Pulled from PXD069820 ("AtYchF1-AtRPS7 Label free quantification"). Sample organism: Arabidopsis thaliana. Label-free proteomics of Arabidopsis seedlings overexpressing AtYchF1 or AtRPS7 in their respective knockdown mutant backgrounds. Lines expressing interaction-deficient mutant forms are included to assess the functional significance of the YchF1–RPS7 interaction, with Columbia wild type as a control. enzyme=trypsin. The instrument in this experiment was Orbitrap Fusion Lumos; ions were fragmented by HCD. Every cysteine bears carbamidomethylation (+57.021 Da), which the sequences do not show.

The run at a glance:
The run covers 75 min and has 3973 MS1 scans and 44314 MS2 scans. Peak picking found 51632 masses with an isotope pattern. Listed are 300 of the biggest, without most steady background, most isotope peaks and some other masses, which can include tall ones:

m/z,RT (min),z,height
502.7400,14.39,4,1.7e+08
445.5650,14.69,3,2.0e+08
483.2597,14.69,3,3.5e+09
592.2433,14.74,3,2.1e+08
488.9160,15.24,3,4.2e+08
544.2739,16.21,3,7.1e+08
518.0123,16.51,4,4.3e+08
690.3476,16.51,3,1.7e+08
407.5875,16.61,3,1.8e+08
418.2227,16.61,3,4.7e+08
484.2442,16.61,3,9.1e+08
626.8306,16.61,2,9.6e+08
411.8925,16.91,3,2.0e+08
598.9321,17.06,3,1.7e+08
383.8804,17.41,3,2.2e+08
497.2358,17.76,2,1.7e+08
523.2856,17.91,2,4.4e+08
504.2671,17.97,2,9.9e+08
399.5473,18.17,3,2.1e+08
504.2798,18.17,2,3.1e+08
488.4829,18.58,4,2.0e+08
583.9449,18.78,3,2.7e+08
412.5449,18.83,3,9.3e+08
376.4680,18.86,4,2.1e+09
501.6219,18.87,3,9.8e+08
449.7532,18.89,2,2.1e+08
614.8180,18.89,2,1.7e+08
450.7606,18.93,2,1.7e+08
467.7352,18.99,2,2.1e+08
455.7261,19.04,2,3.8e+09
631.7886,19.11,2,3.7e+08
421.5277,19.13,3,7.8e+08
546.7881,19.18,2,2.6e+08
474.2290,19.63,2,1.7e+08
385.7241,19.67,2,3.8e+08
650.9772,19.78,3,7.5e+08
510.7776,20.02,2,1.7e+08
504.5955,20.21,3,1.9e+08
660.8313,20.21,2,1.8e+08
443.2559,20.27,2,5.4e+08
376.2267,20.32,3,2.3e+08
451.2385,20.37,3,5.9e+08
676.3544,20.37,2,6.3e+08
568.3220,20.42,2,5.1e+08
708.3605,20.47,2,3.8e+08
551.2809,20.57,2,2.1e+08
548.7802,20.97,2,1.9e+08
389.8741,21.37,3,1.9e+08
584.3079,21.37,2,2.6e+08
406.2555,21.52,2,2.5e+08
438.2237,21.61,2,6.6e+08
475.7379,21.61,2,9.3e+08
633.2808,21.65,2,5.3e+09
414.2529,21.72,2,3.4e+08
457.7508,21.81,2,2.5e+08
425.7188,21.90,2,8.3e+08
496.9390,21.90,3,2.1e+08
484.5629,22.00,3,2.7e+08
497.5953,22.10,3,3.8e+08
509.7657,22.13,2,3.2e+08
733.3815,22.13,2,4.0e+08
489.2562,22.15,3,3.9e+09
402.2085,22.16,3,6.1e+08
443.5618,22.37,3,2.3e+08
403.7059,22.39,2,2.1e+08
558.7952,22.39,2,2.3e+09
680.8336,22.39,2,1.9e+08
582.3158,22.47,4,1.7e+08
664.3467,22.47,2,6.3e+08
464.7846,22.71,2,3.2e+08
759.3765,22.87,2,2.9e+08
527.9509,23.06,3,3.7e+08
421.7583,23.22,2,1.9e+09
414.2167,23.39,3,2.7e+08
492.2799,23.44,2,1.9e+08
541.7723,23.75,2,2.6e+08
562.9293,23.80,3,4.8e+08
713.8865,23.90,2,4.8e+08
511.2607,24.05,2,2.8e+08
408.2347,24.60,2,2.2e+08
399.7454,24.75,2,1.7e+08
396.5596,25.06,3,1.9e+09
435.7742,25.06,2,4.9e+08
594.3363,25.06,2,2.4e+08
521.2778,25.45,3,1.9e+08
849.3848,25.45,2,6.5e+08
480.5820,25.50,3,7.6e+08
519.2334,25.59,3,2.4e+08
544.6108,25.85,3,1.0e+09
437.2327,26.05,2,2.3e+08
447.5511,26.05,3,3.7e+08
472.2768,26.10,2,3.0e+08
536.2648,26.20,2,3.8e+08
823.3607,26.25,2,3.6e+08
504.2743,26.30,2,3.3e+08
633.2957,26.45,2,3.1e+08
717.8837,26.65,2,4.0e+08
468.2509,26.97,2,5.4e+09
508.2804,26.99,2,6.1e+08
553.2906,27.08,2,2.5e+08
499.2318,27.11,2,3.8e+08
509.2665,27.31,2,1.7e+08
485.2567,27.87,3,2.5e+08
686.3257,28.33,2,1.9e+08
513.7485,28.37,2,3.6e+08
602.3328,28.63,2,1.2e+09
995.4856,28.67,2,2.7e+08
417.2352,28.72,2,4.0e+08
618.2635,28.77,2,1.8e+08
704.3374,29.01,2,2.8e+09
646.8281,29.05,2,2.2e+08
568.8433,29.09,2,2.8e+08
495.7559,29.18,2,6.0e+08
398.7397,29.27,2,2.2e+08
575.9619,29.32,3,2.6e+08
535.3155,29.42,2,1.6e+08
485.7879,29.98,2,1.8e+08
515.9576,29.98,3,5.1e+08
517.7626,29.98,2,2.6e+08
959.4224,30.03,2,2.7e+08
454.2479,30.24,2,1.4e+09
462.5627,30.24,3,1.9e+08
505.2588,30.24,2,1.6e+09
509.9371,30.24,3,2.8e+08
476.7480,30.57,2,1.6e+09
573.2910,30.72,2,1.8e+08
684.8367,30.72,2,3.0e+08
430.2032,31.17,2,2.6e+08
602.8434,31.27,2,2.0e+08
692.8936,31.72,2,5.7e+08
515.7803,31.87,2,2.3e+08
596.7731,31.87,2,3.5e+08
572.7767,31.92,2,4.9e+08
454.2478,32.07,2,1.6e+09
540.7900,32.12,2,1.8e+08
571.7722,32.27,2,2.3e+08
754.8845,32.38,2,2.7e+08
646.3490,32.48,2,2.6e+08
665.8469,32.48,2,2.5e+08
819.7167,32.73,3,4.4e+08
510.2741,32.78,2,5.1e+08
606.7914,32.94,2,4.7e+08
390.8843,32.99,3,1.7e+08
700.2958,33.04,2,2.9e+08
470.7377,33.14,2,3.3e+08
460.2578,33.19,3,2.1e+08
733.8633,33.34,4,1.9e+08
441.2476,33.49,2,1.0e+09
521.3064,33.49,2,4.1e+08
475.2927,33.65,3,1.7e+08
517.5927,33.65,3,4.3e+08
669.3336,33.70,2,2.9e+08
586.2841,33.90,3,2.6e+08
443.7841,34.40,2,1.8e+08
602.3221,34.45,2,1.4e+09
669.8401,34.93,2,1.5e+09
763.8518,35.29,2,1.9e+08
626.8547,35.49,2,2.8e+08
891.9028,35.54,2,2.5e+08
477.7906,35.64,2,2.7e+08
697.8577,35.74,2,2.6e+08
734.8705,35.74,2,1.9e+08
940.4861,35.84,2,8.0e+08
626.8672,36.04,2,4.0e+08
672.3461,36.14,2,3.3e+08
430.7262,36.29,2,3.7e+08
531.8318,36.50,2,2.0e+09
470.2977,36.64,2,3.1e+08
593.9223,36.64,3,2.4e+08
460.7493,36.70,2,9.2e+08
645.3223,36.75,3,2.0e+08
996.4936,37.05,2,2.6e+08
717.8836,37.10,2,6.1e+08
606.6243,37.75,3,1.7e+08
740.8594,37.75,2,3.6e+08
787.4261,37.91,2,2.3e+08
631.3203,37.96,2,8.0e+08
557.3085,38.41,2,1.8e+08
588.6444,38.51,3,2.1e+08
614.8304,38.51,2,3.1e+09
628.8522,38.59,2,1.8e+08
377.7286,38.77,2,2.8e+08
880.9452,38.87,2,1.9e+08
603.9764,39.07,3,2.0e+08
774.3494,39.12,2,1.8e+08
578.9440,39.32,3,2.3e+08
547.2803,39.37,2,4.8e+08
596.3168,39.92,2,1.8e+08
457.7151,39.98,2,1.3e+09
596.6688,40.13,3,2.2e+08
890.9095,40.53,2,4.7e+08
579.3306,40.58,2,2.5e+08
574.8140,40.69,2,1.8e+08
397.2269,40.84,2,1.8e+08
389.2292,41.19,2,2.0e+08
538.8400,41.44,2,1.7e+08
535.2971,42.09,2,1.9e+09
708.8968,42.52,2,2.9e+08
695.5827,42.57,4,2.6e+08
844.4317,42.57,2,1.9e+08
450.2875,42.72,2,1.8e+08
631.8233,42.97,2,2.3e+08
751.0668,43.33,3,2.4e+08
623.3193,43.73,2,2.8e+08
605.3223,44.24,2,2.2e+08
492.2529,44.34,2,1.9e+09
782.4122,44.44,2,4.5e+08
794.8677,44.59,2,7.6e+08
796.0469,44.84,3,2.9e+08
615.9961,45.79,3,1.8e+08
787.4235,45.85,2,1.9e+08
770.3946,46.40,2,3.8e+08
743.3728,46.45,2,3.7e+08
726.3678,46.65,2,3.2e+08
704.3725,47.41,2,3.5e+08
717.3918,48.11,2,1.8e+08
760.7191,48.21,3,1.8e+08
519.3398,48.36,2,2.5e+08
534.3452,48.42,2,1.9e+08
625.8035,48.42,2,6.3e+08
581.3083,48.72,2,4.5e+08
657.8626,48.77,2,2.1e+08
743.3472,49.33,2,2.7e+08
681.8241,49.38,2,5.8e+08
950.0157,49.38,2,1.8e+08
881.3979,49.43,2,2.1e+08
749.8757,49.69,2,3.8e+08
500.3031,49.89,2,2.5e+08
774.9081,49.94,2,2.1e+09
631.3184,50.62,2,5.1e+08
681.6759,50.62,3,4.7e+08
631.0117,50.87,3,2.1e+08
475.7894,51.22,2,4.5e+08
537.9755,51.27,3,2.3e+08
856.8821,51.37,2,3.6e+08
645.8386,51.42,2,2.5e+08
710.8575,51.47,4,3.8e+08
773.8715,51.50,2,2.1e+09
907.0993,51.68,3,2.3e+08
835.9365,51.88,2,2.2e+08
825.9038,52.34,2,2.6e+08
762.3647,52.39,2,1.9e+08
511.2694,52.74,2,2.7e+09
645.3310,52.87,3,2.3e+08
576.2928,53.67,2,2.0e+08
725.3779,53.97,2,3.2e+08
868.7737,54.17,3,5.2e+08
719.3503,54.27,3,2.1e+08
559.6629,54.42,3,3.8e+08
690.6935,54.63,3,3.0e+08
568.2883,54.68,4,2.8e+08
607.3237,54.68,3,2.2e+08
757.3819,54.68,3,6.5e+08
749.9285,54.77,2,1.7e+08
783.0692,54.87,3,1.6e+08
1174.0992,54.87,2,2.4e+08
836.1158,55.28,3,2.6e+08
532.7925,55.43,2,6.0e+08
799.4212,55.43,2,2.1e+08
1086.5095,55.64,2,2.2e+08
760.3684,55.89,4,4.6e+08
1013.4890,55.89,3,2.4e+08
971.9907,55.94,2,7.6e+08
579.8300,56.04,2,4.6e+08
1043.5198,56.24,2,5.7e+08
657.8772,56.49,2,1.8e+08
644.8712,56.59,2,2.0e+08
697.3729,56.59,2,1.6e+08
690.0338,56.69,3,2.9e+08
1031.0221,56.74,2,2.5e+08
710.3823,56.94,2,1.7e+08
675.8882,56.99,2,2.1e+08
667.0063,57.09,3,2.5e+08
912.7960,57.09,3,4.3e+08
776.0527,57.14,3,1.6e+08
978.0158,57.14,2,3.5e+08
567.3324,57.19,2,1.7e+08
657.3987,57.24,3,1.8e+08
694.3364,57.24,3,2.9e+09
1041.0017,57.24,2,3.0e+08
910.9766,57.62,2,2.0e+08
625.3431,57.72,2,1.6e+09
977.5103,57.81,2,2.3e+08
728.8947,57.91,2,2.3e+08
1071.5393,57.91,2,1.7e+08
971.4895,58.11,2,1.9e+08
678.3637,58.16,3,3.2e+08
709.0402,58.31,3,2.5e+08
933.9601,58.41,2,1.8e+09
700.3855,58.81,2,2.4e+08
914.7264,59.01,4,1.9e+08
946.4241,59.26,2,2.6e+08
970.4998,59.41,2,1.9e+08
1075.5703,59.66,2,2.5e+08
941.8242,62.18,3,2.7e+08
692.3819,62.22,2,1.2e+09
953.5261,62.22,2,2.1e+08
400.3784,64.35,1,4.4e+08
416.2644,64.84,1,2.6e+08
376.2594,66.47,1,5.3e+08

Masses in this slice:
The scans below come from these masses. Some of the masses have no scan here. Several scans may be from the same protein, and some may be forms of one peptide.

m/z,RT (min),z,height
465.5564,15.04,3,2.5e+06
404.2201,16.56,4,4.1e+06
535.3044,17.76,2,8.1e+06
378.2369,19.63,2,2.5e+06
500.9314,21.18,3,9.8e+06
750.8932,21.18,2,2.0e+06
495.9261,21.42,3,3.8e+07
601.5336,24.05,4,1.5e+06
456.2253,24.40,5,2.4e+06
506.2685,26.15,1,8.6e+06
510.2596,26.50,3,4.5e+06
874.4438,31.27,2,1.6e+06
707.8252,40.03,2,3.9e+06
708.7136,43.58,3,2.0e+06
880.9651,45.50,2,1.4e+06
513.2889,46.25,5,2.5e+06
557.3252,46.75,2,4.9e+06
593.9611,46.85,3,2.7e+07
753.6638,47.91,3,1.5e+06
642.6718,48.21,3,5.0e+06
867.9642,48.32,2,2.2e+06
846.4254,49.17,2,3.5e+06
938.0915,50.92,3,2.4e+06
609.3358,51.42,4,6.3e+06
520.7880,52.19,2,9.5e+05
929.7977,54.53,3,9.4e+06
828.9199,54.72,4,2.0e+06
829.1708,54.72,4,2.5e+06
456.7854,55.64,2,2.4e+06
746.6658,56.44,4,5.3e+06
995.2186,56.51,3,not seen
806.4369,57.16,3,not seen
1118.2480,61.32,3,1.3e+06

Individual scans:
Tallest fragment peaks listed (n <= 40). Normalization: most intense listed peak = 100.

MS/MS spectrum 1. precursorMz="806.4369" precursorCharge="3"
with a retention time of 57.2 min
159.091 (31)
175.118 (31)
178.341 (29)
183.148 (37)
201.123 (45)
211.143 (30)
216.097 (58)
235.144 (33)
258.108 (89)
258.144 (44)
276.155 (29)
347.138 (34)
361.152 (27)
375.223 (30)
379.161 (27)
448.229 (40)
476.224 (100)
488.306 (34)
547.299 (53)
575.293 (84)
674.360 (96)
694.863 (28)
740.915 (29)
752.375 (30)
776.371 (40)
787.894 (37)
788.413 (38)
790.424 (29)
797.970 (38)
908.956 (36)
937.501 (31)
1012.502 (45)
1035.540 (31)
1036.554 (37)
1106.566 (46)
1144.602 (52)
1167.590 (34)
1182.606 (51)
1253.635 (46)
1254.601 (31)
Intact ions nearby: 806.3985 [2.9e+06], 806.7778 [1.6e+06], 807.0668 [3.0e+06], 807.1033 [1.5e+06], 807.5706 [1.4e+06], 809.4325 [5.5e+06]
Best hit: [Gln->pyro-Glu]-QNLHVVKPSTSVDDALELLVEK - very high, 99%
Protein: CBS domain-containing protein CBSX2, chloroplastic (CBSX2, Q9C5D0)
Labelled peaks: 258.144 (y2-H2O); 276.155 (y2); 375.223 (y3); 448.229 (a4); 476.224 (b4); 488.306 (y4); 547.299 (a5); 575.293 (b5); 674.360 (b6); 694.863 (b13 2+); 752.375 (b14 2+); 787.894 (b15 2+); 908.956 (b17 2+); 1144.602 (y10)

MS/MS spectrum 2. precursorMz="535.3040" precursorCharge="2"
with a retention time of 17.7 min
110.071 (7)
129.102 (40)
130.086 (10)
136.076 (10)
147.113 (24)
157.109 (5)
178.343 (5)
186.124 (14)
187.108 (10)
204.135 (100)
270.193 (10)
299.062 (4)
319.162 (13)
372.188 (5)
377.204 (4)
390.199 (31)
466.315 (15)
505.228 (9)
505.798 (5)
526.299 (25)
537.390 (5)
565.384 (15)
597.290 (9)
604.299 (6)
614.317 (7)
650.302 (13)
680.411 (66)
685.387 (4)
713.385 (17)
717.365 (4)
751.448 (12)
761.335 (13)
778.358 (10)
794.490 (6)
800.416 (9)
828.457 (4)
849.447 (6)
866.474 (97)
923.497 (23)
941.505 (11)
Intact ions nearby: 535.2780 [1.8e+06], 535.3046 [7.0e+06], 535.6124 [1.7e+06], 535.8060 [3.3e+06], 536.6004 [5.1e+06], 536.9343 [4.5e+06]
Best hit: RLPVVDADGK - very high, 99%
Protein: CBS domain-containing protein CBSX2, chloroplastic (CBSX2, Q9C5D0)
Labelled peaks: 129.102 (y1-H2O); 130.086 (y1-NH3); 147.113 (y1); 186.124 (y2-H2O); 187.108 (y2-NH3); 204.135 (y2); 270.193 (b2); 319.162 (y3); 372.188 (y4-H2O); 390.199 (y4); 466.315 (b4); 505.228 (y5); 526.299 (precursor-H2O 2+); 537.390 (a5); 565.384 (b5); 597.290 (PVVDAD internal); 604.299 (y6); 680.411 (b6); 751.448 (b7); 800.416 (y8); 849.447 (b8-NH3); 866.474 (b8); 923.497 (b9)

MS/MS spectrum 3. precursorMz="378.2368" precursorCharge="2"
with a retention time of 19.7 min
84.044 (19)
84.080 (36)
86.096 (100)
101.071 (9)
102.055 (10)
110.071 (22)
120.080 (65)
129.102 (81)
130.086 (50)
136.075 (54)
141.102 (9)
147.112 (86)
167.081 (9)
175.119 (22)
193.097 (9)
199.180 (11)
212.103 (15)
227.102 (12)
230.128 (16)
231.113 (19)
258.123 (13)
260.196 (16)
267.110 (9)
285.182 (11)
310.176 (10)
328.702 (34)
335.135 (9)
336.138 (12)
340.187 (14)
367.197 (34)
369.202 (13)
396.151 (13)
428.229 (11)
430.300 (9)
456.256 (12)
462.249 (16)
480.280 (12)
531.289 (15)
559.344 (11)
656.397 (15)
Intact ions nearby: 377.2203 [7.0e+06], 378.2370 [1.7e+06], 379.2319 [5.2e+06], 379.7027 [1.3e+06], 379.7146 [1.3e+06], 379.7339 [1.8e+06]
Best hit: VPELVAK - very high, 99%
Protein: Oil body-associated protein 2A (OBAP2A, Q941A4) (or a close relative)
Labelled peaks: 84.044 (imm(E-H2O)); 84.080 (imm(K-NH3)); 86.096 (imm(L/I)); 102.055 (imm(E)); 129.102 (y1-H2O); 130.086 (y1-NH3); 147.112 (y1); 328.702 (y6 2+); 340.187 (PEL internal); 430.300 (y4); 559.344 (y5); 656.397 (y6)

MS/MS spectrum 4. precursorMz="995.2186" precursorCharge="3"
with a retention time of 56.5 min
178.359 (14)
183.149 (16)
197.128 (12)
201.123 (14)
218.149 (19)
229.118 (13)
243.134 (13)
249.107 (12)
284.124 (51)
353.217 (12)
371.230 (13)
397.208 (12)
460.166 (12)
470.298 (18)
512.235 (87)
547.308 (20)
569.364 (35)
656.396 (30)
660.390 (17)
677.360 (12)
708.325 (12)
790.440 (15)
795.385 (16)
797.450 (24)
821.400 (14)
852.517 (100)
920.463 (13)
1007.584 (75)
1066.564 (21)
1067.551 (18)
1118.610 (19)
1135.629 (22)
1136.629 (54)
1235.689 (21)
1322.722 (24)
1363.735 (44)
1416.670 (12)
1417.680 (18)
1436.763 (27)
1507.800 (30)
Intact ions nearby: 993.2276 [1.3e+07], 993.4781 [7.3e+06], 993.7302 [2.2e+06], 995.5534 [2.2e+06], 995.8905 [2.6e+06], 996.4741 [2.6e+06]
Best hit: KLEVVSPVPADIDIANSVEPLHISEIAK - very high, 99%
Protein: Formate--tetrahydrofolate ligase (THFS, Q9SPK5)
Labelled peaks: 197.128 (PV internal); 201.123 (y2-NH3); 218.149 (y2); 229.118 (EV internal); 243.134 (LE internal); 284.124 (PAD internal); 353.217 (b3-H2O); 371.230 (b3); 397.208 (PADI internal); 470.298 (b4); 512.235 (PADID internal); 547.308 (y5); 569.364 (b5); 656.396 (b6); 660.390 (y6); 677.360 (PLHISE internal); 797.450 (y7); 852.517 (b8); 1007.584 (y9); 1066.564 (y20 2+); 1118.610 (b11-NH3); 1135.629 (b11); 1136.629 (y10); 1235.689 (y11); 1322.722 (y12); 1363.735 (b13); 1436.763 (y13); 1507.800 (y14)

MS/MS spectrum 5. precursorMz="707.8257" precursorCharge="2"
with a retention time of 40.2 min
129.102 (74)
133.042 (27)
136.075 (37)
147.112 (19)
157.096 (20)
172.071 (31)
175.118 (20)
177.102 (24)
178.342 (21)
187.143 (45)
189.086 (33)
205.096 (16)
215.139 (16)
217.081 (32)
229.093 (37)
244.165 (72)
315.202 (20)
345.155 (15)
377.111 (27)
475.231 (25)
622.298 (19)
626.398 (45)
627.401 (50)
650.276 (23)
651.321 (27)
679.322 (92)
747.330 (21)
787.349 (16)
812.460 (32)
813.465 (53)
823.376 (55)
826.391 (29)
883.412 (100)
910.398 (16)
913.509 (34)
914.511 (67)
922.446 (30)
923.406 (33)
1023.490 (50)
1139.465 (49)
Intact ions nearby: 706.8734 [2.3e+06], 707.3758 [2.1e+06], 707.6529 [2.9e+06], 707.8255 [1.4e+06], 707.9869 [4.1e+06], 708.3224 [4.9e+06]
Best hit: NGGYTVGDFMTPR - very high, 99%
Protein: CBS domain-containing protein CBSX2, chloroplastic (CBSX2, Q9C5D0)
Labelled peaks: 136.075 (imm(Y)); 172.071 (b2); 175.118 (y1); 229.093 (b3); 622.298 (y11 2+); 651.321 (y5); 823.376 (y7); 922.446 (y8); 1023.490 (y9)

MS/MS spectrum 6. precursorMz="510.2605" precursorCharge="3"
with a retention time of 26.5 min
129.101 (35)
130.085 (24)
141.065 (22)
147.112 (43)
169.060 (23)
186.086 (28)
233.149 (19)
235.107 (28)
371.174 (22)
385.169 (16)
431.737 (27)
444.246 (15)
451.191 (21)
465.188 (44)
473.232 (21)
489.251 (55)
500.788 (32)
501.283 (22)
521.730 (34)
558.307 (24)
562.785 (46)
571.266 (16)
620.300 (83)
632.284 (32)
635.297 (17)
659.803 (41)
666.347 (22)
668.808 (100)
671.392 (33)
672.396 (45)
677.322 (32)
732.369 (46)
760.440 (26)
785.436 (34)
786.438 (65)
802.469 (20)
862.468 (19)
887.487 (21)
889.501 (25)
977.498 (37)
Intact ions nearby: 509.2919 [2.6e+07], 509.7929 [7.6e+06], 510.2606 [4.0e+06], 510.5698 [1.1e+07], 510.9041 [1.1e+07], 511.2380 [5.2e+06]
Best hit: [Carbamyl]-DRPYGHCLVAGLK - very low, 30%
Protein: Large ribosomal subunit protein eL27x (RPL27C, P51419), if the peptide is right
Labelled peaks: 129.101 (y1-H2O); 130.085 (y1-NH3); 147.112 (y1); 385.169 (b6 2+); 465.188 (b7 2+); 521.730 (b8 2+); 571.266 (b9 2+); 632.284 (b5); 635.297 (b11 2+); 760.440 (y7)

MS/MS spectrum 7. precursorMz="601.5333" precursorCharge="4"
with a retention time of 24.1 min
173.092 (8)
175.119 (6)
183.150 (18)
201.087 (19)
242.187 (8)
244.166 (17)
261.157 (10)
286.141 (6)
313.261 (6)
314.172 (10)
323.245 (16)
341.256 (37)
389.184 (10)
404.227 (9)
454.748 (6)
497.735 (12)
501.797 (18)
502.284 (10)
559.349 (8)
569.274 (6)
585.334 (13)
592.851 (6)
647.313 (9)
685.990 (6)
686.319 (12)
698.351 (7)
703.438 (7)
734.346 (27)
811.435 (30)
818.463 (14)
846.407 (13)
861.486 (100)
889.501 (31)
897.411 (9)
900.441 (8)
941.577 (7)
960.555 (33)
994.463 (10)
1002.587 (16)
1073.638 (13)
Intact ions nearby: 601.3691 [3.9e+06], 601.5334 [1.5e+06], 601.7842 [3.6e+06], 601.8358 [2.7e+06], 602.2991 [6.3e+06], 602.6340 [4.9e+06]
Best hit: ETVQELYEHSAEYEGKHEPK - low, 60%
Protein: Phosphoenolpyruvate carboxylase 1 (PPC1, Q9MAH0), if the peptide is right
Labelled peaks: 244.166 (y2); 569.274 (y19 4+)
Likely co-fragmented peptide: LSDRLPEPYSNESAAR/3 at m/z 602.30, with 175.119 (y1); 404.227 (y4); 585.334 (b5); 647.313 (y6); 734.346 (y7); 811.435 (b7); 897.411 (y8); 994.463 (y9)

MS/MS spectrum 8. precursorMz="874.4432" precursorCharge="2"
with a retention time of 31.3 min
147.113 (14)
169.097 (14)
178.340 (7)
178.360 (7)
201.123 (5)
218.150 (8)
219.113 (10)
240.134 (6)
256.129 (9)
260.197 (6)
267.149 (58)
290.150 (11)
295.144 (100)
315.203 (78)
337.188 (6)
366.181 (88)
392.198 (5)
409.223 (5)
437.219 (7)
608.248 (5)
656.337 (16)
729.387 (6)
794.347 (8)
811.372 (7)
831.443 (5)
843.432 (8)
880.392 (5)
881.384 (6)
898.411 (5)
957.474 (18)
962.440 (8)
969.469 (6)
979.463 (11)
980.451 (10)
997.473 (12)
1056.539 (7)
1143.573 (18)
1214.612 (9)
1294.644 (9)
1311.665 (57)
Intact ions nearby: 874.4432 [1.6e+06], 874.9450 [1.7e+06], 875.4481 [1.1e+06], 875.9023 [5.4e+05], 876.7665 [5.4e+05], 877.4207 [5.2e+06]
Best hit: FFAAPASVNNNNSVPAK - very high, 99%
Protein: CBS domain-containing protein CBSX2, chloroplastic (CBSX2, Q9C5D0)
Labelled peaks: 147.113 (y1); 169.097 (AP internal); 201.123 (y2-NH3); 218.150 (y2); 219.113 (FA internal); 240.134 (AAP internal); 256.129 (PAS internal); 267.149 (a2); 290.150 (FAA internal); 295.144 (b2); 315.203 (y3); 366.181 (b3); 409.223 (a4); 437.219 (b4); 656.337 (y13 2+); 729.387 (y7); 843.432 (y8); 957.474 (y9); 1056.539 (y10); 1143.573 (y11); 1214.612 (y12); 1294.644 (y13-NH3); 1311.665 (y13)

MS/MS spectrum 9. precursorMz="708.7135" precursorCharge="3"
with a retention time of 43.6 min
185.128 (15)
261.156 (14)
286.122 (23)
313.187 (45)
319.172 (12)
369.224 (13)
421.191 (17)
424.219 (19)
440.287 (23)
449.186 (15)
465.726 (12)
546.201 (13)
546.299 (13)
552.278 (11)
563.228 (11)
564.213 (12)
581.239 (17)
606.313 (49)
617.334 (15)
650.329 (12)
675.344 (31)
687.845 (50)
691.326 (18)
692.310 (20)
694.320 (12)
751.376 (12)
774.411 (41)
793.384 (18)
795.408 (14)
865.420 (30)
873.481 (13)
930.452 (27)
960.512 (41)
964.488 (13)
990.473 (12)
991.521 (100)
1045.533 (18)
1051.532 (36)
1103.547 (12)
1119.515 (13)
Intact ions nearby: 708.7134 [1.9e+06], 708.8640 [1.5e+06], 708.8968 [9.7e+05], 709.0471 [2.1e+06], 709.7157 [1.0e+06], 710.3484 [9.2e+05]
Best hit: LMLAHAASAQGISVVEQVSGR - high, 90%
Protein: Dihydrolipoyl dehydrogenase 1, chloroplastic (LPD1, A8MS68)
Labelled peaks: 319.172 (y3); 546.299 (y5); 675.344 (y6); 774.411 (y7); 873.481 (y8); 960.512 (y9); 1051.532 (b11)

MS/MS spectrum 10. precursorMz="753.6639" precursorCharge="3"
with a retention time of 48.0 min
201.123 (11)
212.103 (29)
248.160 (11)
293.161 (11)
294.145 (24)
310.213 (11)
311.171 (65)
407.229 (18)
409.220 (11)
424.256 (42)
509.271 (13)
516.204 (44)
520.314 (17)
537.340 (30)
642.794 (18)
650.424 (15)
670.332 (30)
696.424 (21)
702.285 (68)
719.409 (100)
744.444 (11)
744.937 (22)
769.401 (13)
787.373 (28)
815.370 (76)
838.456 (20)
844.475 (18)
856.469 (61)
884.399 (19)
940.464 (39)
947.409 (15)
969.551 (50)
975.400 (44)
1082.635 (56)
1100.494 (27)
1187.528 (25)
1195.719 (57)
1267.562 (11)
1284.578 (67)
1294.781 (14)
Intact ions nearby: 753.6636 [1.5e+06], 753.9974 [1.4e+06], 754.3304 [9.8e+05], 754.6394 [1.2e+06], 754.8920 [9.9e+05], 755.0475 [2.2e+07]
Best hit: REDDWICPSCGNVNFSFR - very high, 99%
Protein: RanBP2-type zinc finger protein At1g67325 (At1g67325, Q8GZ43)
Labelled peaks: 409.220 (y3); 516.204 (b4); 642.794 (y11 2+); 670.332 (y5); 702.285 (b5); 769.401 (y6); 787.373 (a6); 815.370 (b6); 940.464 (y8); 947.409 (a7); 975.400 (b7); 1100.494 (y9); 1187.528 (y10); 1267.562 (y11-NH3); 1284.578 (y11)
Likely co-fragmented peptide: NPVLLLHPLGGFTK/2 at m/z 753.45, with 212.103 (b2); 248.160 (y2); 311.171 (b3); 424.256 (b4); 509.271 (y5); 537.340 (b5); 650.424 (b6); 719.409 (y7); 856.469 (y8); 969.551 (y9); 1082.635 (y10); 1195.719 (y11); 1294.781 (y12)

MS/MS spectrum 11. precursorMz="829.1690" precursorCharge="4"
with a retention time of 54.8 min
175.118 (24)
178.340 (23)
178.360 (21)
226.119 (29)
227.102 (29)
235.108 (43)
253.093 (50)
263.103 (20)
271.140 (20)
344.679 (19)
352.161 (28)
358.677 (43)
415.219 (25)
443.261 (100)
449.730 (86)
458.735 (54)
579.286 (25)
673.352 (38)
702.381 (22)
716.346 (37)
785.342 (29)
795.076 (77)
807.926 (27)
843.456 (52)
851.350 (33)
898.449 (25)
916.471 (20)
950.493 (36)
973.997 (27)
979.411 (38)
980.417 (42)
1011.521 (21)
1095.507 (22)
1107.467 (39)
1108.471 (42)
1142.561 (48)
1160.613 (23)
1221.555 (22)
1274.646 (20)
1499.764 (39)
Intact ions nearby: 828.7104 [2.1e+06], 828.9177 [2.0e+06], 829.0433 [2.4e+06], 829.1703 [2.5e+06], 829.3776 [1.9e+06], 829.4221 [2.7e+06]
Best hit: DHVLNHLSIPAACFTHPEISMVGLTEPQAK isolated at M+1 - high, 90%
Protein: Dihydrolipoyl dehydrogenase 1, chloroplastic (LPD1, A8MS68)
Labelled peaks: 226.119 (PQ internal); 227.102 (PE internal); 253.093 (b2); 352.161 (b3); 358.677 (b6 2+); 415.219 (b7 2+); 443.261 (y4); 449.730 (b8-H2O 2+); 458.735 (b8 2+); 579.286 (b5); 673.352 (y6); 716.346 (b6); 843.456 (y8); 898.449 (b8-H2O); 916.471 (b8); 1142.561 (y21 2+); 1499.764 (y14)

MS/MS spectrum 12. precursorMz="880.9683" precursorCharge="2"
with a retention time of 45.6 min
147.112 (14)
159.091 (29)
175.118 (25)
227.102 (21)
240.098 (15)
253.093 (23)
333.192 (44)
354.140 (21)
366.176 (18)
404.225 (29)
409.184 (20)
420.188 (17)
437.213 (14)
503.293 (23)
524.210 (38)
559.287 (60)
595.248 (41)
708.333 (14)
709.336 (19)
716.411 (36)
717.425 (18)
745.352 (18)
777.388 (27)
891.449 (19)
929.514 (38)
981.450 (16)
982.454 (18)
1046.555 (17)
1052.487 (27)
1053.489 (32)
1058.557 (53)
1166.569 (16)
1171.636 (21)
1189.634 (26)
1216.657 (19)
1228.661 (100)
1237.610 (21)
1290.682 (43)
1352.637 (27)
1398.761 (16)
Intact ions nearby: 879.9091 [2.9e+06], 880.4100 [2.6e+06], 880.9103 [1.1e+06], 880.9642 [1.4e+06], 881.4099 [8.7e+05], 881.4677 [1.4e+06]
Best hit: FTNGLGLENVNVVTQR - very high, 99%
Protein: Dihydrolipoyl dehydrogenase 1, chloroplastic (LPD1, A8MS68)
Labelled peaks: 175.118 (y1); 404.225 (y3); 420.188 (b4); 503.293 (y4); 716.411 (y6); 929.514 (y8); 1058.557 (y9); 1171.636 (y10); 1228.661 (y11); 1398.761 (y13)

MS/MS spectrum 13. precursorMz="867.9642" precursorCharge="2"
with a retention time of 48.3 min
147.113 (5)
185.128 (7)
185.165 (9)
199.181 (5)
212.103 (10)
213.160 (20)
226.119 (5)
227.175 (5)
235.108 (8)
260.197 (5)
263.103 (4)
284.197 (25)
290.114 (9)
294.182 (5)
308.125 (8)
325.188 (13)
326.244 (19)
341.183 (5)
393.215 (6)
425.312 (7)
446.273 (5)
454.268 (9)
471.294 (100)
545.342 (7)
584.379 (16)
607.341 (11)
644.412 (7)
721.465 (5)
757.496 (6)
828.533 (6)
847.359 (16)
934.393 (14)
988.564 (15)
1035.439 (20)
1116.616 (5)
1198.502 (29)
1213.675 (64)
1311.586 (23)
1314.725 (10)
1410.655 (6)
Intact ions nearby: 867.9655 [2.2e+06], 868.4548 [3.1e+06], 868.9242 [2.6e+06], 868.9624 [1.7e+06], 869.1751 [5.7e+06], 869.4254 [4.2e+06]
Best hit: YSGLTPQCAIVVATVR - very high, 99%
Protein: Formate--tetrahydrofolate ligase (THFS, Q9SPK5)
Labelled peaks: 284.197 (AIV internal); 290.114 (b3-H2O); 308.125 (b3); 446.273 (y4); 545.342 (y5); 607.341 (y11 2+); 644.412 (y6); 757.496 (y7); 828.533 (y8); 988.564 (y9); 1116.616 (y10); 1213.675 (y11); 1314.725 (y12)

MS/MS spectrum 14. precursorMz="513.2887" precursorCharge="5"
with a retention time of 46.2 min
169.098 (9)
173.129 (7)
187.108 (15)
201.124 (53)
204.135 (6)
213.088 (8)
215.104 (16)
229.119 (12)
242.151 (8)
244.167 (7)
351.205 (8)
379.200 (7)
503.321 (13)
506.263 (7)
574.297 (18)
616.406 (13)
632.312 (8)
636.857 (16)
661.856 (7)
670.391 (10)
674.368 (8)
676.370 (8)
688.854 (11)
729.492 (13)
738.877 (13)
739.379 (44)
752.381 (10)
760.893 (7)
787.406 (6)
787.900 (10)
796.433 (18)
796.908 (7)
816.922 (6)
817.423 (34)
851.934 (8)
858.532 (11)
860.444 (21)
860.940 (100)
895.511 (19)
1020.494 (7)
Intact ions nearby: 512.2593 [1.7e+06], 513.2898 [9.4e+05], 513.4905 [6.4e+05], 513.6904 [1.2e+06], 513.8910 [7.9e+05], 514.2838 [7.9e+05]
Best hit: QNLHVVKPSTSVDDALELLVEKK - high, 90%
Protein: CBS domain-containing protein CBSX2, chloroplastic (CBSX2, Q9C5D0)
Labelled peaks: 503.321 (y4); 616.406 (y5); 636.857 (y11 2+); 674.368 (b6-NH3); 729.492 (y6); 752.381 (b14-NH3 2+); 760.893 (b14 2+); 787.406 (b15-H2O 2+); 787.900 (b15-NH3 2+); 858.532 (y7)

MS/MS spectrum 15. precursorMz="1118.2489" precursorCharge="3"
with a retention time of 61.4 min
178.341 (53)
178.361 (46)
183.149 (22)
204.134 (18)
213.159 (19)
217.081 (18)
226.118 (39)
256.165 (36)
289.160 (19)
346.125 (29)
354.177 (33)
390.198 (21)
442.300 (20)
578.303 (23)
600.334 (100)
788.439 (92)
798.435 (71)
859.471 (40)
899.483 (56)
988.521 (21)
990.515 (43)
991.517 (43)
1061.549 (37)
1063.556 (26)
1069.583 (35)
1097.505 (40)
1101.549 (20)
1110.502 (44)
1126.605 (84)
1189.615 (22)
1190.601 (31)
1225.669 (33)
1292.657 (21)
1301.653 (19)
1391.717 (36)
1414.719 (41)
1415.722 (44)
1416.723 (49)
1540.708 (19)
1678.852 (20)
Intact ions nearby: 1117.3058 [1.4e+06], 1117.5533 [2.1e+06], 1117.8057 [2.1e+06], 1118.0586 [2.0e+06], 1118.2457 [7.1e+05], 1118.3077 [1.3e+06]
Best hit: VLLSAFDELQGQEDGYYVVVGGITPTPLGEGK isolated at M+1 - high, 90%
Protein: Formate--tetrahydrofolate ligase (THFS, Q9SPK5)
Labelled peaks: 204.134 (y2); 213.159 (b2); 256.165 (VVG internal); 390.198 (y4); 600.334 (y6); 798.435 (y8); 899.483 (y9); 988.521 (b9); 1069.583 (y11); 1126.605 (y12); 1225.669 (y13); 1301.653 (b12)

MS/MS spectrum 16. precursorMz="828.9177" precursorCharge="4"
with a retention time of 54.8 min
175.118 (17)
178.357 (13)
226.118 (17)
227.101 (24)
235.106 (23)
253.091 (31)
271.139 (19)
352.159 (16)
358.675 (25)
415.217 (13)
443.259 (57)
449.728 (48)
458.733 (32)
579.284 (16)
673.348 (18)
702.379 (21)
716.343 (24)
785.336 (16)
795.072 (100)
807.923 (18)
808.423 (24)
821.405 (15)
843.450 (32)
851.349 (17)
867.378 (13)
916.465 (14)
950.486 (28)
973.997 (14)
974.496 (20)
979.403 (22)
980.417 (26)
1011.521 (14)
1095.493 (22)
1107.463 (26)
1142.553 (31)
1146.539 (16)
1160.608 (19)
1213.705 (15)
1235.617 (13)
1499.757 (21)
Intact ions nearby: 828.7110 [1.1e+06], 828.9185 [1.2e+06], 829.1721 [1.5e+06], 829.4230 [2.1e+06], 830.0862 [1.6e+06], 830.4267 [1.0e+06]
Best hit: DHVLNHLSIPAACFTHPEISMVGLTEPQAK - high, 90%
Protein: Dihydrolipoyl dehydrogenase 1, chloroplastic (LPD1, A8MS68)
Labelled peaks: 226.118 (PQ internal); 227.101 (PE internal); 253.091 (b2); 352.159 (b3); 358.675 (b6 2+); 415.217 (b7 2+); 443.259 (y4); 449.728 (b8-H2O 2+); 458.733 (b8 2+); 579.284 (b5); 673.348 (y6); 716.343 (b6); 843.450 (y8); 916.465 (b8); 1142.553 (y21 2+); 1499.757 (y14)

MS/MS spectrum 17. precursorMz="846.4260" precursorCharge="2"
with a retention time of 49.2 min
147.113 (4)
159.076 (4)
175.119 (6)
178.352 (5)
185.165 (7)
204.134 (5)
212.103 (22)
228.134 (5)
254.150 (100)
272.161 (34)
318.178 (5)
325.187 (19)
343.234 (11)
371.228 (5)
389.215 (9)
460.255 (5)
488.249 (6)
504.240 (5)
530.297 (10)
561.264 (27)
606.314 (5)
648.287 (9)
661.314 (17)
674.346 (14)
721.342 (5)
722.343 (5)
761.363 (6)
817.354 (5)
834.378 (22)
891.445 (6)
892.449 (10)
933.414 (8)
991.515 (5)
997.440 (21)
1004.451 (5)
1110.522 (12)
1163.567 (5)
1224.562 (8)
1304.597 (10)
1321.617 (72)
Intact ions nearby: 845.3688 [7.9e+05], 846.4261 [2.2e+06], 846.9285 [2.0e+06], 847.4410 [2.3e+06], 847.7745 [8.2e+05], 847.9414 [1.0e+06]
Best hit: GTLVPNLYCIGDANGK - very high, 99%
Protein: Dihydrolipoyl dehydrogenase 1, chloroplastic (LPD1, A8MS68)
Labelled peaks: 147.113 (y1); 159.076 (b2); 204.134 (y2); 212.103 (PN internal); 228.134 (NL internal); 254.150 (b3-H2O); 272.161 (b3); 318.178 (y3); 325.187 (PNL internal); 343.234 (a4); 371.228 (b4); 389.215 (y4); 488.249 (PNLY internal); 504.240 (y5); 561.264 (y6); 661.314 (y12 2+); 674.346 (y7); 761.363 (PNLYCI internal); 817.354 (y8-NH3); 834.378 (y8); 997.440 (y9); 1110.522 (y10); 1224.562 (y11); 1304.597 (y12-NH3); 1321.617 (y12)

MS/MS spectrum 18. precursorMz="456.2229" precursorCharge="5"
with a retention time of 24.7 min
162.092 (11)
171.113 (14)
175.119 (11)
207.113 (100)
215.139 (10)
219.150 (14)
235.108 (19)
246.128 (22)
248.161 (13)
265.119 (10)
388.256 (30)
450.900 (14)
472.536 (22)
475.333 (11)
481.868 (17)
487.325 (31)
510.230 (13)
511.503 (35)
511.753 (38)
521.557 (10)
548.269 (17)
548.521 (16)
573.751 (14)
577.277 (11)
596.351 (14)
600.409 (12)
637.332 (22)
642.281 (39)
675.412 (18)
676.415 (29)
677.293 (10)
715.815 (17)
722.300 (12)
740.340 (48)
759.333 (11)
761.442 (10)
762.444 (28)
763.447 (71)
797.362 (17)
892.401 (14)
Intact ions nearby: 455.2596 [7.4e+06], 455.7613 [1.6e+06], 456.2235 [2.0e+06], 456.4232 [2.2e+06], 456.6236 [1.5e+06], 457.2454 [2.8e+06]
Best hit: SFDDGNRDRPYGHCLVAGLK - high, 90%
Protein: Large ribosomal subunit protein eL27x (RPL27C, P51419)
Labelled peaks: 207.113 (a2); 235.108 (b2); 388.256 (y4); 487.325 (y5); 600.409 (y6); 759.333 (b13 2+)

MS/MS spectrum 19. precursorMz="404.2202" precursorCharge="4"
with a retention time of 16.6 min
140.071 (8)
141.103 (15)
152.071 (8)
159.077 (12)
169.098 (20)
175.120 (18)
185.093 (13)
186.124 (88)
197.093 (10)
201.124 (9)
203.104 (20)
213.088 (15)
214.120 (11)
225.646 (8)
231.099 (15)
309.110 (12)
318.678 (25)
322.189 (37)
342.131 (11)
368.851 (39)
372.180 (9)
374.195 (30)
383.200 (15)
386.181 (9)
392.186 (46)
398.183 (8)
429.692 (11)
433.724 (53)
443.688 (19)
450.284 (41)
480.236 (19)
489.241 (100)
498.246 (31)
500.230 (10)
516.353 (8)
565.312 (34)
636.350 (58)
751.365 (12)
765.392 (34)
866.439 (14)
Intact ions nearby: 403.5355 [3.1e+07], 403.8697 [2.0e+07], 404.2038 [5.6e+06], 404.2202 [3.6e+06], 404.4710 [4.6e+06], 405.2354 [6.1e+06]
Best hit: DRPYGHCLVAGLKK - low, 60%
Protein: Large ribosomal subunit protein eL27x (RPL27C, P51419), if the peptide is right
Labelled peaks: 443.688 (b7 2+); 500.230 (b8 2+); 516.353 (y5)
Likely co-fragmented peptide: NVETEADKFR/3 at m/z 403.54, with 175.120 (y1); 214.120 (b2); 322.189 (y2); 450.284 (y3); 565.312 (y4); 636.350 (y5); 765.392 (y6); 866.439 (y7)

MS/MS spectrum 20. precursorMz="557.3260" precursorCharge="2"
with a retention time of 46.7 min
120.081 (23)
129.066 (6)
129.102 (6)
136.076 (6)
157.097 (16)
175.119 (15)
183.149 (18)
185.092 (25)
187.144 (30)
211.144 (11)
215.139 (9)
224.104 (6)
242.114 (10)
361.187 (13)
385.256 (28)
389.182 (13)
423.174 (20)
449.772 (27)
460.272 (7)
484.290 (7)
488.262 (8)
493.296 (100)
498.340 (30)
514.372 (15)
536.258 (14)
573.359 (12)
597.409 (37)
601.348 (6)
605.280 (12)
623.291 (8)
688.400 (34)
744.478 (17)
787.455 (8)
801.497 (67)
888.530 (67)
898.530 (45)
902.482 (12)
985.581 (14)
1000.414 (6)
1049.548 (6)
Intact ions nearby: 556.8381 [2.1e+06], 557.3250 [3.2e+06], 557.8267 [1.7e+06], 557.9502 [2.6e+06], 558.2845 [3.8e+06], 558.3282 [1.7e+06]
Best hit: GAPSGFVLPIR - very high, 99%
Protein: Formate--tetrahydrofolate ligase (THFS, Q9SPK5)
Labelled peaks: 120.081 (imm(F)); 129.066 (b2); 157.097 (PS-CO internal); 175.119 (y1); 183.149 (LP-CO internal); 185.092 (PS internal); 211.144 (LP internal); 224.104 (PSG-H2O internal); 242.114 (PSG internal); 385.256 (y3); 389.182 (PSGF internal); 484.290 (y9-H2O 2+); 493.296 (y9 2+); 498.340 (y4); 597.409 (y5); 744.478 (y6); 801.497 (y7); 888.530 (y8); 985.581 (y9)
Likely co-fragmented peptide: HNGNISFDDVIEIAK/3 at m/z 557.95, with 423.174 (b4); 536.258 (b5); 573.359 (y5); 623.291 (b6); 787.455 (y7); 902.482 (y8); 1000.414 (b9); 1049.548 (y9)

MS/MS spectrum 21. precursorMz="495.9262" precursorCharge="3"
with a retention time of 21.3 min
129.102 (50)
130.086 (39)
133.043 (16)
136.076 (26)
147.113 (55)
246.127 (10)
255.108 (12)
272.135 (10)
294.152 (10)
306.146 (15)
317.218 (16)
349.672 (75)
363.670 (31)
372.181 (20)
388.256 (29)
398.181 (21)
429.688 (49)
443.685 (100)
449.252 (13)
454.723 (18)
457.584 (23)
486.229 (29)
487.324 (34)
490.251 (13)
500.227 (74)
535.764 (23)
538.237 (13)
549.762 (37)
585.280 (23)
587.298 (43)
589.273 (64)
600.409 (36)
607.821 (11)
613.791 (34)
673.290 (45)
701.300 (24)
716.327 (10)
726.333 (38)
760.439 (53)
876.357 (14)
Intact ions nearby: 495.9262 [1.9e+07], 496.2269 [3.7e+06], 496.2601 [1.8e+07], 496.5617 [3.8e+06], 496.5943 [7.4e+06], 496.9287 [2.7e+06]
Compared with scan 18, the neutral mass is about 791.32 Da lighter. The peaks in common include scan 18's y4, y5 and y6. Moved by the same mass, divided by the ion's charge: that scan's b13 2+ to 363.670 (b6 2+ here).
Best hit: DRPYGHCLVAGLK - very high, 99%
Protein: Large ribosomal subunit protein eL27x (RPL27C, P51419)
Labelled peaks: 129.102 (y1-H2O); 130.086 (y1-NH3); 133.043 (imm(C(cam))); 136.076 (imm(Y)); 147.113 (y1); 255.108 (b2-NH3); 272.135 (b2); 317.218 (y3); 363.670 (b6 2+); 388.256 (y4); 443.685 (b7 2+); 449.252 (y8 2+); 457.584 (y12 3+); 487.324 (y5); 490.251 (precursor-NH3 3+); 500.227 (b8 2+); 549.762 (b9 2+); 585.280 (b10 2+); 589.273 (b5); 600.409 (y6); 607.821 (y11 2+); 613.791 (b11 2+); 726.333 (b6); 760.439 (y7)

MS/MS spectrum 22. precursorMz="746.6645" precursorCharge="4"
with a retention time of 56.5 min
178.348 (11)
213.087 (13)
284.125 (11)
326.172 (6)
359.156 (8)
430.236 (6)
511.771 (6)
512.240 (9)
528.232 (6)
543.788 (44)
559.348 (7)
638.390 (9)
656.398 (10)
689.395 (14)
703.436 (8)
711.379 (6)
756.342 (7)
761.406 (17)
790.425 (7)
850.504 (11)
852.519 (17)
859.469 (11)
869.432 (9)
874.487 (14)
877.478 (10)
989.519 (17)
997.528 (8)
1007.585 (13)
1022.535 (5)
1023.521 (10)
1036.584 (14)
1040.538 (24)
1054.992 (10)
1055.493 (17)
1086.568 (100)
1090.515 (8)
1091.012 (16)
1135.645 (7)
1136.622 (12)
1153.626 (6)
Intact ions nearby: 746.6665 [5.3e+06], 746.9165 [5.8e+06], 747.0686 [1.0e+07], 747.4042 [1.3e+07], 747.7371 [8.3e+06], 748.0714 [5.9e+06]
The same neutral mass as scan 4, at another charge and at about the same time. The peaks in common include scan 4's b6, b8, b11, y9 and y10.
Best hit: KLEVVSPVPADIDIANSVEPLHISEIAK - low, 60%
Protein: Formate--tetrahydrofolate ligase (THFS, Q9SPK5), if the peptide is right
Labelled peaks: 638.390 (b6-H2O); 656.398 (b6); 711.379 (y20 3+); 852.519 (b8); 859.469 (y16-H2O 2+); 1007.585 (y9); 1135.645 (b11); 1136.622 (y10); 1153.626 (b22-H2O 2+)

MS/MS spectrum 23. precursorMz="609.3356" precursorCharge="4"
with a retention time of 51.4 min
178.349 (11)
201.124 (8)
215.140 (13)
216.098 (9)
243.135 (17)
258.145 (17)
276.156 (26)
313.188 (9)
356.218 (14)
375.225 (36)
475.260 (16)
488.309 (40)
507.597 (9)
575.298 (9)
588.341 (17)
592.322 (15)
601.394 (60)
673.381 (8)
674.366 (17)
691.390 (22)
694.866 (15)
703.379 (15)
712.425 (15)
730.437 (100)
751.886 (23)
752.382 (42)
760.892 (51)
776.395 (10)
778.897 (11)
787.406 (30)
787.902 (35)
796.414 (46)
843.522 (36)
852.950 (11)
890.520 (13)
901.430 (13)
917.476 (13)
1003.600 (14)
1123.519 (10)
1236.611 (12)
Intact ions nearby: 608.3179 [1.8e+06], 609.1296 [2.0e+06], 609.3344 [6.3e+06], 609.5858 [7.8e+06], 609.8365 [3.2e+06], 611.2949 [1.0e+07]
Against scan 1, this peptide measures about 17.02 Da heavier. The peaks in common include scan 1's y2, y3 and y4. Moved by the same mass, divided by the ion's charge: scan 1's b5 to 592.322, b6 to 691.390, b13 2+ to 703.379, b14 2+ to 760.892, b15 2+ to 796.414.
Best hit: QNLHVVKPSTSVDDALELLVEK - high, 90%
Protein: CBS domain-containing protein CBSX2, chloroplastic (CBSX2, Q9C5D0)
Labelled peaks: 215.140 (LE-CO internal); 243.135 (LE internal); 258.145 (y2-H2O); 276.156 (y2); 313.188 (KPS internal); 356.218 (LEL internal); 375.225 (y3); 488.309 (y4); 507.597 (b14 3+); 575.298 (b5-NH3); 592.322 (b5); 601.394 (y5); 673.381 (b6-H2O); 674.366 (b6-NH3); 691.390 (b6); 694.866 (b13-NH3 2+); 703.379 (b13 2+); 712.425 (y6-H2O); 730.437 (y6); 751.886 (b14-H2O 2+); 752.382 (b14-NH3 2+); 760.892 (b14 2+); 787.406 (b15-H2O 2+); 787.902 (b15-NH3 2+); 796.414 (b15 2+); 843.522 (y7); 852.950 (b16 2+); 917.476 (b17 2+)

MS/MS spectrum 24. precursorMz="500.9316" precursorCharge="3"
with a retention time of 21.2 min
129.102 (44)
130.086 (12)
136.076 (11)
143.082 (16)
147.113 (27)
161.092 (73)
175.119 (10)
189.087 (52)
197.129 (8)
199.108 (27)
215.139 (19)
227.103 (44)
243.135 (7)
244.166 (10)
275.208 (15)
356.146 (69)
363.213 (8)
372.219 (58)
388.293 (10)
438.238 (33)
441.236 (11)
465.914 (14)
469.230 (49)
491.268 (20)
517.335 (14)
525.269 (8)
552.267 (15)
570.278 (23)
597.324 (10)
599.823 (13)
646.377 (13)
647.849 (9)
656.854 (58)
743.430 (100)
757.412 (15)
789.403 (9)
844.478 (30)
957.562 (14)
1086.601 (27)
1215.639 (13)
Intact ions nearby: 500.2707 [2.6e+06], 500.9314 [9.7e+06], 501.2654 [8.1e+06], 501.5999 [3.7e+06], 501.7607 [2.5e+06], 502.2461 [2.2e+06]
Best hit: TSPEELTPEEIKK - very high, 99%
Protein: Formate--tetrahydrofolate ligase (THFS, Q9SPK5)
Labelled peaks: 129.102 (y1-H2O); 130.086 (y1-NH3); 147.113 (y1); 161.092 (a2); 189.087 (b2); 197.129 (LT-H2O internal); 199.108 (TP internal); 215.139 (LT internal); 227.103 (PE internal); 243.135 (EL internal); 275.208 (y2); 356.146 (PEE internal); 363.213 (y6-H2O 2+); 372.219 (y6 2+); 388.293 (y3); 438.238 (y11 3+); 441.236 (ELTP internal); 469.230 (PEEL internal); 517.335 (y4); 570.278 (PEELT internal); 597.324 (PEEIK internal); 646.377 (y5); 647.849 (y11-H2O 2+); 656.854 (y11 2+); 743.430 (y6); 844.478 (y7); 957.562 (y8); 1086.601 (y9); 1215.639 (y10)

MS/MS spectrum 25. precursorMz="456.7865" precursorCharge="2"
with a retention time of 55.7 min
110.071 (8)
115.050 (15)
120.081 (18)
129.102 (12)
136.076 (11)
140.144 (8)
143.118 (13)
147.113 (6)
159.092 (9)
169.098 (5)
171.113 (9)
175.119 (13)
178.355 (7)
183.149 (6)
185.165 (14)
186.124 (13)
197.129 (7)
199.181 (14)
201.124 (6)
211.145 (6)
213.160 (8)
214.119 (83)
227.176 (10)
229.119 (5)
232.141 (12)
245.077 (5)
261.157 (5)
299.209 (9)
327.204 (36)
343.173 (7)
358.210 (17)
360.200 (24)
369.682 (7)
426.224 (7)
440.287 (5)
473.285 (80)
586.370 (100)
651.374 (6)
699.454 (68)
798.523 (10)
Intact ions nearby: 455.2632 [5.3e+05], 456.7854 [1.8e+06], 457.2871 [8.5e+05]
Best hit: [Carbamyl]-AVILLQGR - high, 90%
Protein: Large ribosomal subunit protein eL27x (RPL27C, P51419) (or a close relative)
Labelled peaks: 115.050 (b1); 175.119 (y1); 185.165 (VI-CO internal); 186.124 (a2); 199.181 (IL-CO internal); 213.160 (VI internal); 214.119 (b2); 227.176 (IL internal); 232.141 (y2); 299.209 (a3); 327.204 (b3); 343.173 (y3-NH3); 360.200 (y3); 440.287 (b4); 473.285 (y4); 586.370 (y5); 699.454 (y6); 798.523 (y7)

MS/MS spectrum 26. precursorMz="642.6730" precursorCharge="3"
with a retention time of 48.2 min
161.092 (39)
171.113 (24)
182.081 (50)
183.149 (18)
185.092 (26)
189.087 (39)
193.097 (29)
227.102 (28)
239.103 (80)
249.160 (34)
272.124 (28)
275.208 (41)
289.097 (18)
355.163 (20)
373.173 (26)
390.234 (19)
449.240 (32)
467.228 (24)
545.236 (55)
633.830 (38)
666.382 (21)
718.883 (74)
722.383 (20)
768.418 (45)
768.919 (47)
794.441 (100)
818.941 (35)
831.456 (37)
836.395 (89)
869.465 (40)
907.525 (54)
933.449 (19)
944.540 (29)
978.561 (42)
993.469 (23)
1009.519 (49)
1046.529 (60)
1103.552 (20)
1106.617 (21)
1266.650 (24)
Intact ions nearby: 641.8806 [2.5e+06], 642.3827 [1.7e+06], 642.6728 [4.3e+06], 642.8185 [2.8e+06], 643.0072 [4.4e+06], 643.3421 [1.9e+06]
Best hit: STTTVGLCQALGAYLDKK - very high, 99%
Protein: Formate--tetrahydrofolate ligase (THFS, Q9SPK5)
Labelled peaks: 161.092 (a2); 171.113 (GL internal); 189.087 (b2); 272.124 (b3-H2O); 275.208 (y2); 289.097 (CQ internal); 373.173 (b4-H2O); 390.234 (y3); 633.830 (y11 2+); 666.382 (y5); 718.883 (y13 2+); 768.418 (y14 2+); 768.919 (y14 2+ iso1); 794.441 (y7); 818.941 (y15 2+); 869.465 (y16 2+); 907.525 (y8); 978.561 (y9); 1106.617 (y10); 1266.650 (y11)

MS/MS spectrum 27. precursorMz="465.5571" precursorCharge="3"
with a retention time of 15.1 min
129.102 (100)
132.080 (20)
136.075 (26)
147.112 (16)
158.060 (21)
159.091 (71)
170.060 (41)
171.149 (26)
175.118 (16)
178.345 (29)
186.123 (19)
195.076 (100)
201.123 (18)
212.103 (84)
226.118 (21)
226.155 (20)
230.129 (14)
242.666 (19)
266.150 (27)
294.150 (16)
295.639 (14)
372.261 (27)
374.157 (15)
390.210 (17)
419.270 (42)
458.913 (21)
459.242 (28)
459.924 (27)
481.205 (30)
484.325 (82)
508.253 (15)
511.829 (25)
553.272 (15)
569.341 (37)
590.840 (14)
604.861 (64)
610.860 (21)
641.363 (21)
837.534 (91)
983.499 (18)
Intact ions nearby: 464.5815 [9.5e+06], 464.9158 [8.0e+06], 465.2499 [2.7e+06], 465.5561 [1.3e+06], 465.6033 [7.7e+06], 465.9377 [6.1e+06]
Best hit: HLDDHEVDISSK - high, 90%
Protein: DnaJ protein ERDJ3B (ERDJ3B, Q9LZK5)
Labelled peaks: 129.102 (y1-H2O); 147.112 (y1); 374.157 (b6 2+); 481.205 (b4)

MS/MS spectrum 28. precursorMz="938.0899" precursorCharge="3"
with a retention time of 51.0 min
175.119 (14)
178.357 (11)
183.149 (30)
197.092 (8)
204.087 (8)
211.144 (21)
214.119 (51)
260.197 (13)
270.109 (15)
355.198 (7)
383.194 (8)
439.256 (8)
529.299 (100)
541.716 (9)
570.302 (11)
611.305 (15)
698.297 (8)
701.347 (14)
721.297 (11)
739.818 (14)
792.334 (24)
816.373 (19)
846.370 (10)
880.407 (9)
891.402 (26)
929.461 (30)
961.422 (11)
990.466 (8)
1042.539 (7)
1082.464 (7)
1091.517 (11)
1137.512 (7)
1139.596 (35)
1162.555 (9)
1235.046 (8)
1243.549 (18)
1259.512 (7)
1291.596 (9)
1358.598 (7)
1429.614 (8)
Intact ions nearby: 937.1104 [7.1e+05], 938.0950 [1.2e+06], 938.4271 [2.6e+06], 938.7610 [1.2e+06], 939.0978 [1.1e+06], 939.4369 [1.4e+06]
Best hit: GMKDGEEVSFYEDGEPILDGDPGDLK - high, 90%
Protein: DnaJ protein ERDJ3B (ERDJ3B, Q9LZK5)
Labelled peaks: 260.197 (y2); 270.109 (GDP internal); 383.194 (PGDL internal); 439.256 (PILD internal); 529.299 (y5); 570.302 (y11 2+); 611.305 (PILDGD internal); 701.347 (y7); 816.373 (y8); 846.370 (b8); 929.461 (y9); 1042.539 (y10); 1139.596 (y11)

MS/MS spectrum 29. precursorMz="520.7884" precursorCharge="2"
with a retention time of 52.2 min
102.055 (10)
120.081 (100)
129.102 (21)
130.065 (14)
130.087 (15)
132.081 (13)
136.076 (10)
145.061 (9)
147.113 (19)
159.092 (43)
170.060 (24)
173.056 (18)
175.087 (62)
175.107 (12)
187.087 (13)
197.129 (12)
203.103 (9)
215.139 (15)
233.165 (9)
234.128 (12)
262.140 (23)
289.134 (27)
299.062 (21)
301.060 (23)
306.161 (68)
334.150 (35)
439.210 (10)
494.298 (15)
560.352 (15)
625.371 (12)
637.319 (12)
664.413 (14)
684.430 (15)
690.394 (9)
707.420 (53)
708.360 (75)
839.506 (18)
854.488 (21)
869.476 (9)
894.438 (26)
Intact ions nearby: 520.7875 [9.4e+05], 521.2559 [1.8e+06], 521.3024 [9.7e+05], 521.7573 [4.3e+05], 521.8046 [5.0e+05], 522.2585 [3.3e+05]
Best hit: WFFTK[Carbamyl]LR - high, 85%
Protein: Large ribosomal subunit protein eL27x (RPL27C, P51419) (or a close relative)
Labelled peaks: 120.081 (imm(F)); 159.092 (imm(W)); 306.161 (a2); 334.150 (b2); 560.352 (y4); 690.394 (y5-NH3); 707.420 (y5); 854.488 (y6)

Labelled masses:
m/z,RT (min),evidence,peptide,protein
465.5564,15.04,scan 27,HLDDHEVDISSK,ERDJ3B
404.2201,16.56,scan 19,DRPYGHCLVAGLKK (uncertain),"RPL27C, if the peptide is right"
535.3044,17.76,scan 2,RLPVVDADGK,CBSX2
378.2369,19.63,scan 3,VPELVAK,OBAP2A (or a close relative)
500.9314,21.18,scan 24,TSPEELTPEEIKK,THFS
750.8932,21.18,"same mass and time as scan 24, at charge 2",TSPEELTPEEIKK,THFS
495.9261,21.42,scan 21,DRPYGHCLVAGLK,RPL27C
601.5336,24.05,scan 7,ETVQELYEHSAEYEGKHEPK (uncertain),"PPC1, if the peptide is right"
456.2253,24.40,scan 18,SFDDGNRDRPYGHCLVAGLK,RPL27C
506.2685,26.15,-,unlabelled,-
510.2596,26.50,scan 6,[Carbamyl]-DRPYGHCLVAGLK (only a guess),"RPL27C, if the peptide is right"
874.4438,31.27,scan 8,FFAAPASVNNNNSVPAK,CBSX2
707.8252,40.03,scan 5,NGGYTVGDFMTPR,CBSX2
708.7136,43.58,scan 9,LMLAHAASAQGISVVEQVSGR,LPD1
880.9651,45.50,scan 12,FTNGLGLENVNVVTQR,LPD1
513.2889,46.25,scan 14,QNLHVVKPSTSVDDALELLVEKK,CBSX2
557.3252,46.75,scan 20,GAPSGFVLPIR,THFS
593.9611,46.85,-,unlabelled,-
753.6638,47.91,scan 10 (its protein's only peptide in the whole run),REDDWICPSCGNVNFSFR,At1g67325 (rests on one peptide)
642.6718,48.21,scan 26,STTTVGLCQALGAYLDKK,THFS
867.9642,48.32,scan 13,YSGLTPQCAIVVATVR,THFS
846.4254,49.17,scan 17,GTLVPNLYCIGDANGK,LPD1
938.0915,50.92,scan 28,GMKDGEEVSFYEDGEPILDGDPGDLK,ERDJ3B
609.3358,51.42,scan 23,QNLHVVKPSTSVDDALELLVEK,CBSX2
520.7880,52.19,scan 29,WFFTK[Carbamyl]LR,RPL27C (or a close relative)
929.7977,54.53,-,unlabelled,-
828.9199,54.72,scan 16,DHVLNHLSIPAACFTHPEISMVGLTEPQAK,LPD1
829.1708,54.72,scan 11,DHVLNHLSIPAACFTHPEISMVGLTEPQAK isolated at M+1,LPD1
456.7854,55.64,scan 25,[Carbamyl]-AVILLQGR,RPL27C (or a close relative)
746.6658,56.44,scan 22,KLEVVSPVPADIDIANSVEPLHISEIAK (uncertain),"THFS, if the peptide is right"
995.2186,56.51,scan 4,KLEVVSPVPADIDIANSVEPLHISEIAK,THFS
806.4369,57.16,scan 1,[Gln->pyro-Glu]-QNLHVVKPSTSVDDALELLVEK,CBSX2
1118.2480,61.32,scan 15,VLLSAFDELQGQEDGYYVVVGGITPTPLGEGK isolated at M+1,THFS

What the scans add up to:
- Scans 1, 2, 5, 8, 14 and 23: 5 peptides of CBS domain-containing protein CBSX2, chloroplastic (CBSX2, Q9C5D0). These scans cover residues 57-109 and 204-213 of its 238 residues.
- Scans 4, 13, 15, 20, 24 and 26: 6 peptides of Formate--tetrahydrofolate ligase (THFS, Q9SPK5). These scans cover residues 7-34, 53-102, 204-216, 386-401 and 578-588 of its 634 residues. Scan 22 may belong here too.
- Scans 9, 11, 12, 16 and 17: 4 peptides of Dihydrolipoyl dehydrogenase 1, chloroplastic (LPD1, A8MS68). These scans cover residues 361-376 and 392-458 of its 623 residues.
- Scans 18, 21, 25 and 29: 4 peptides of Large ribosomal subunit protein eL27x (RPL27C, P51419). These scans cover residues 10-17, 28-47 and 128-134 of its 135 residues. 2 of the peptides could also come from a close relative. Scans 6 and 19 may belong here too.
- Scans 27 and 28: 2 peptides of DnaJ protein ERDJ3B (ERDJ3B, Q9LZK5). These scans cover residues 219-244 and 283-294 of its 346 residues.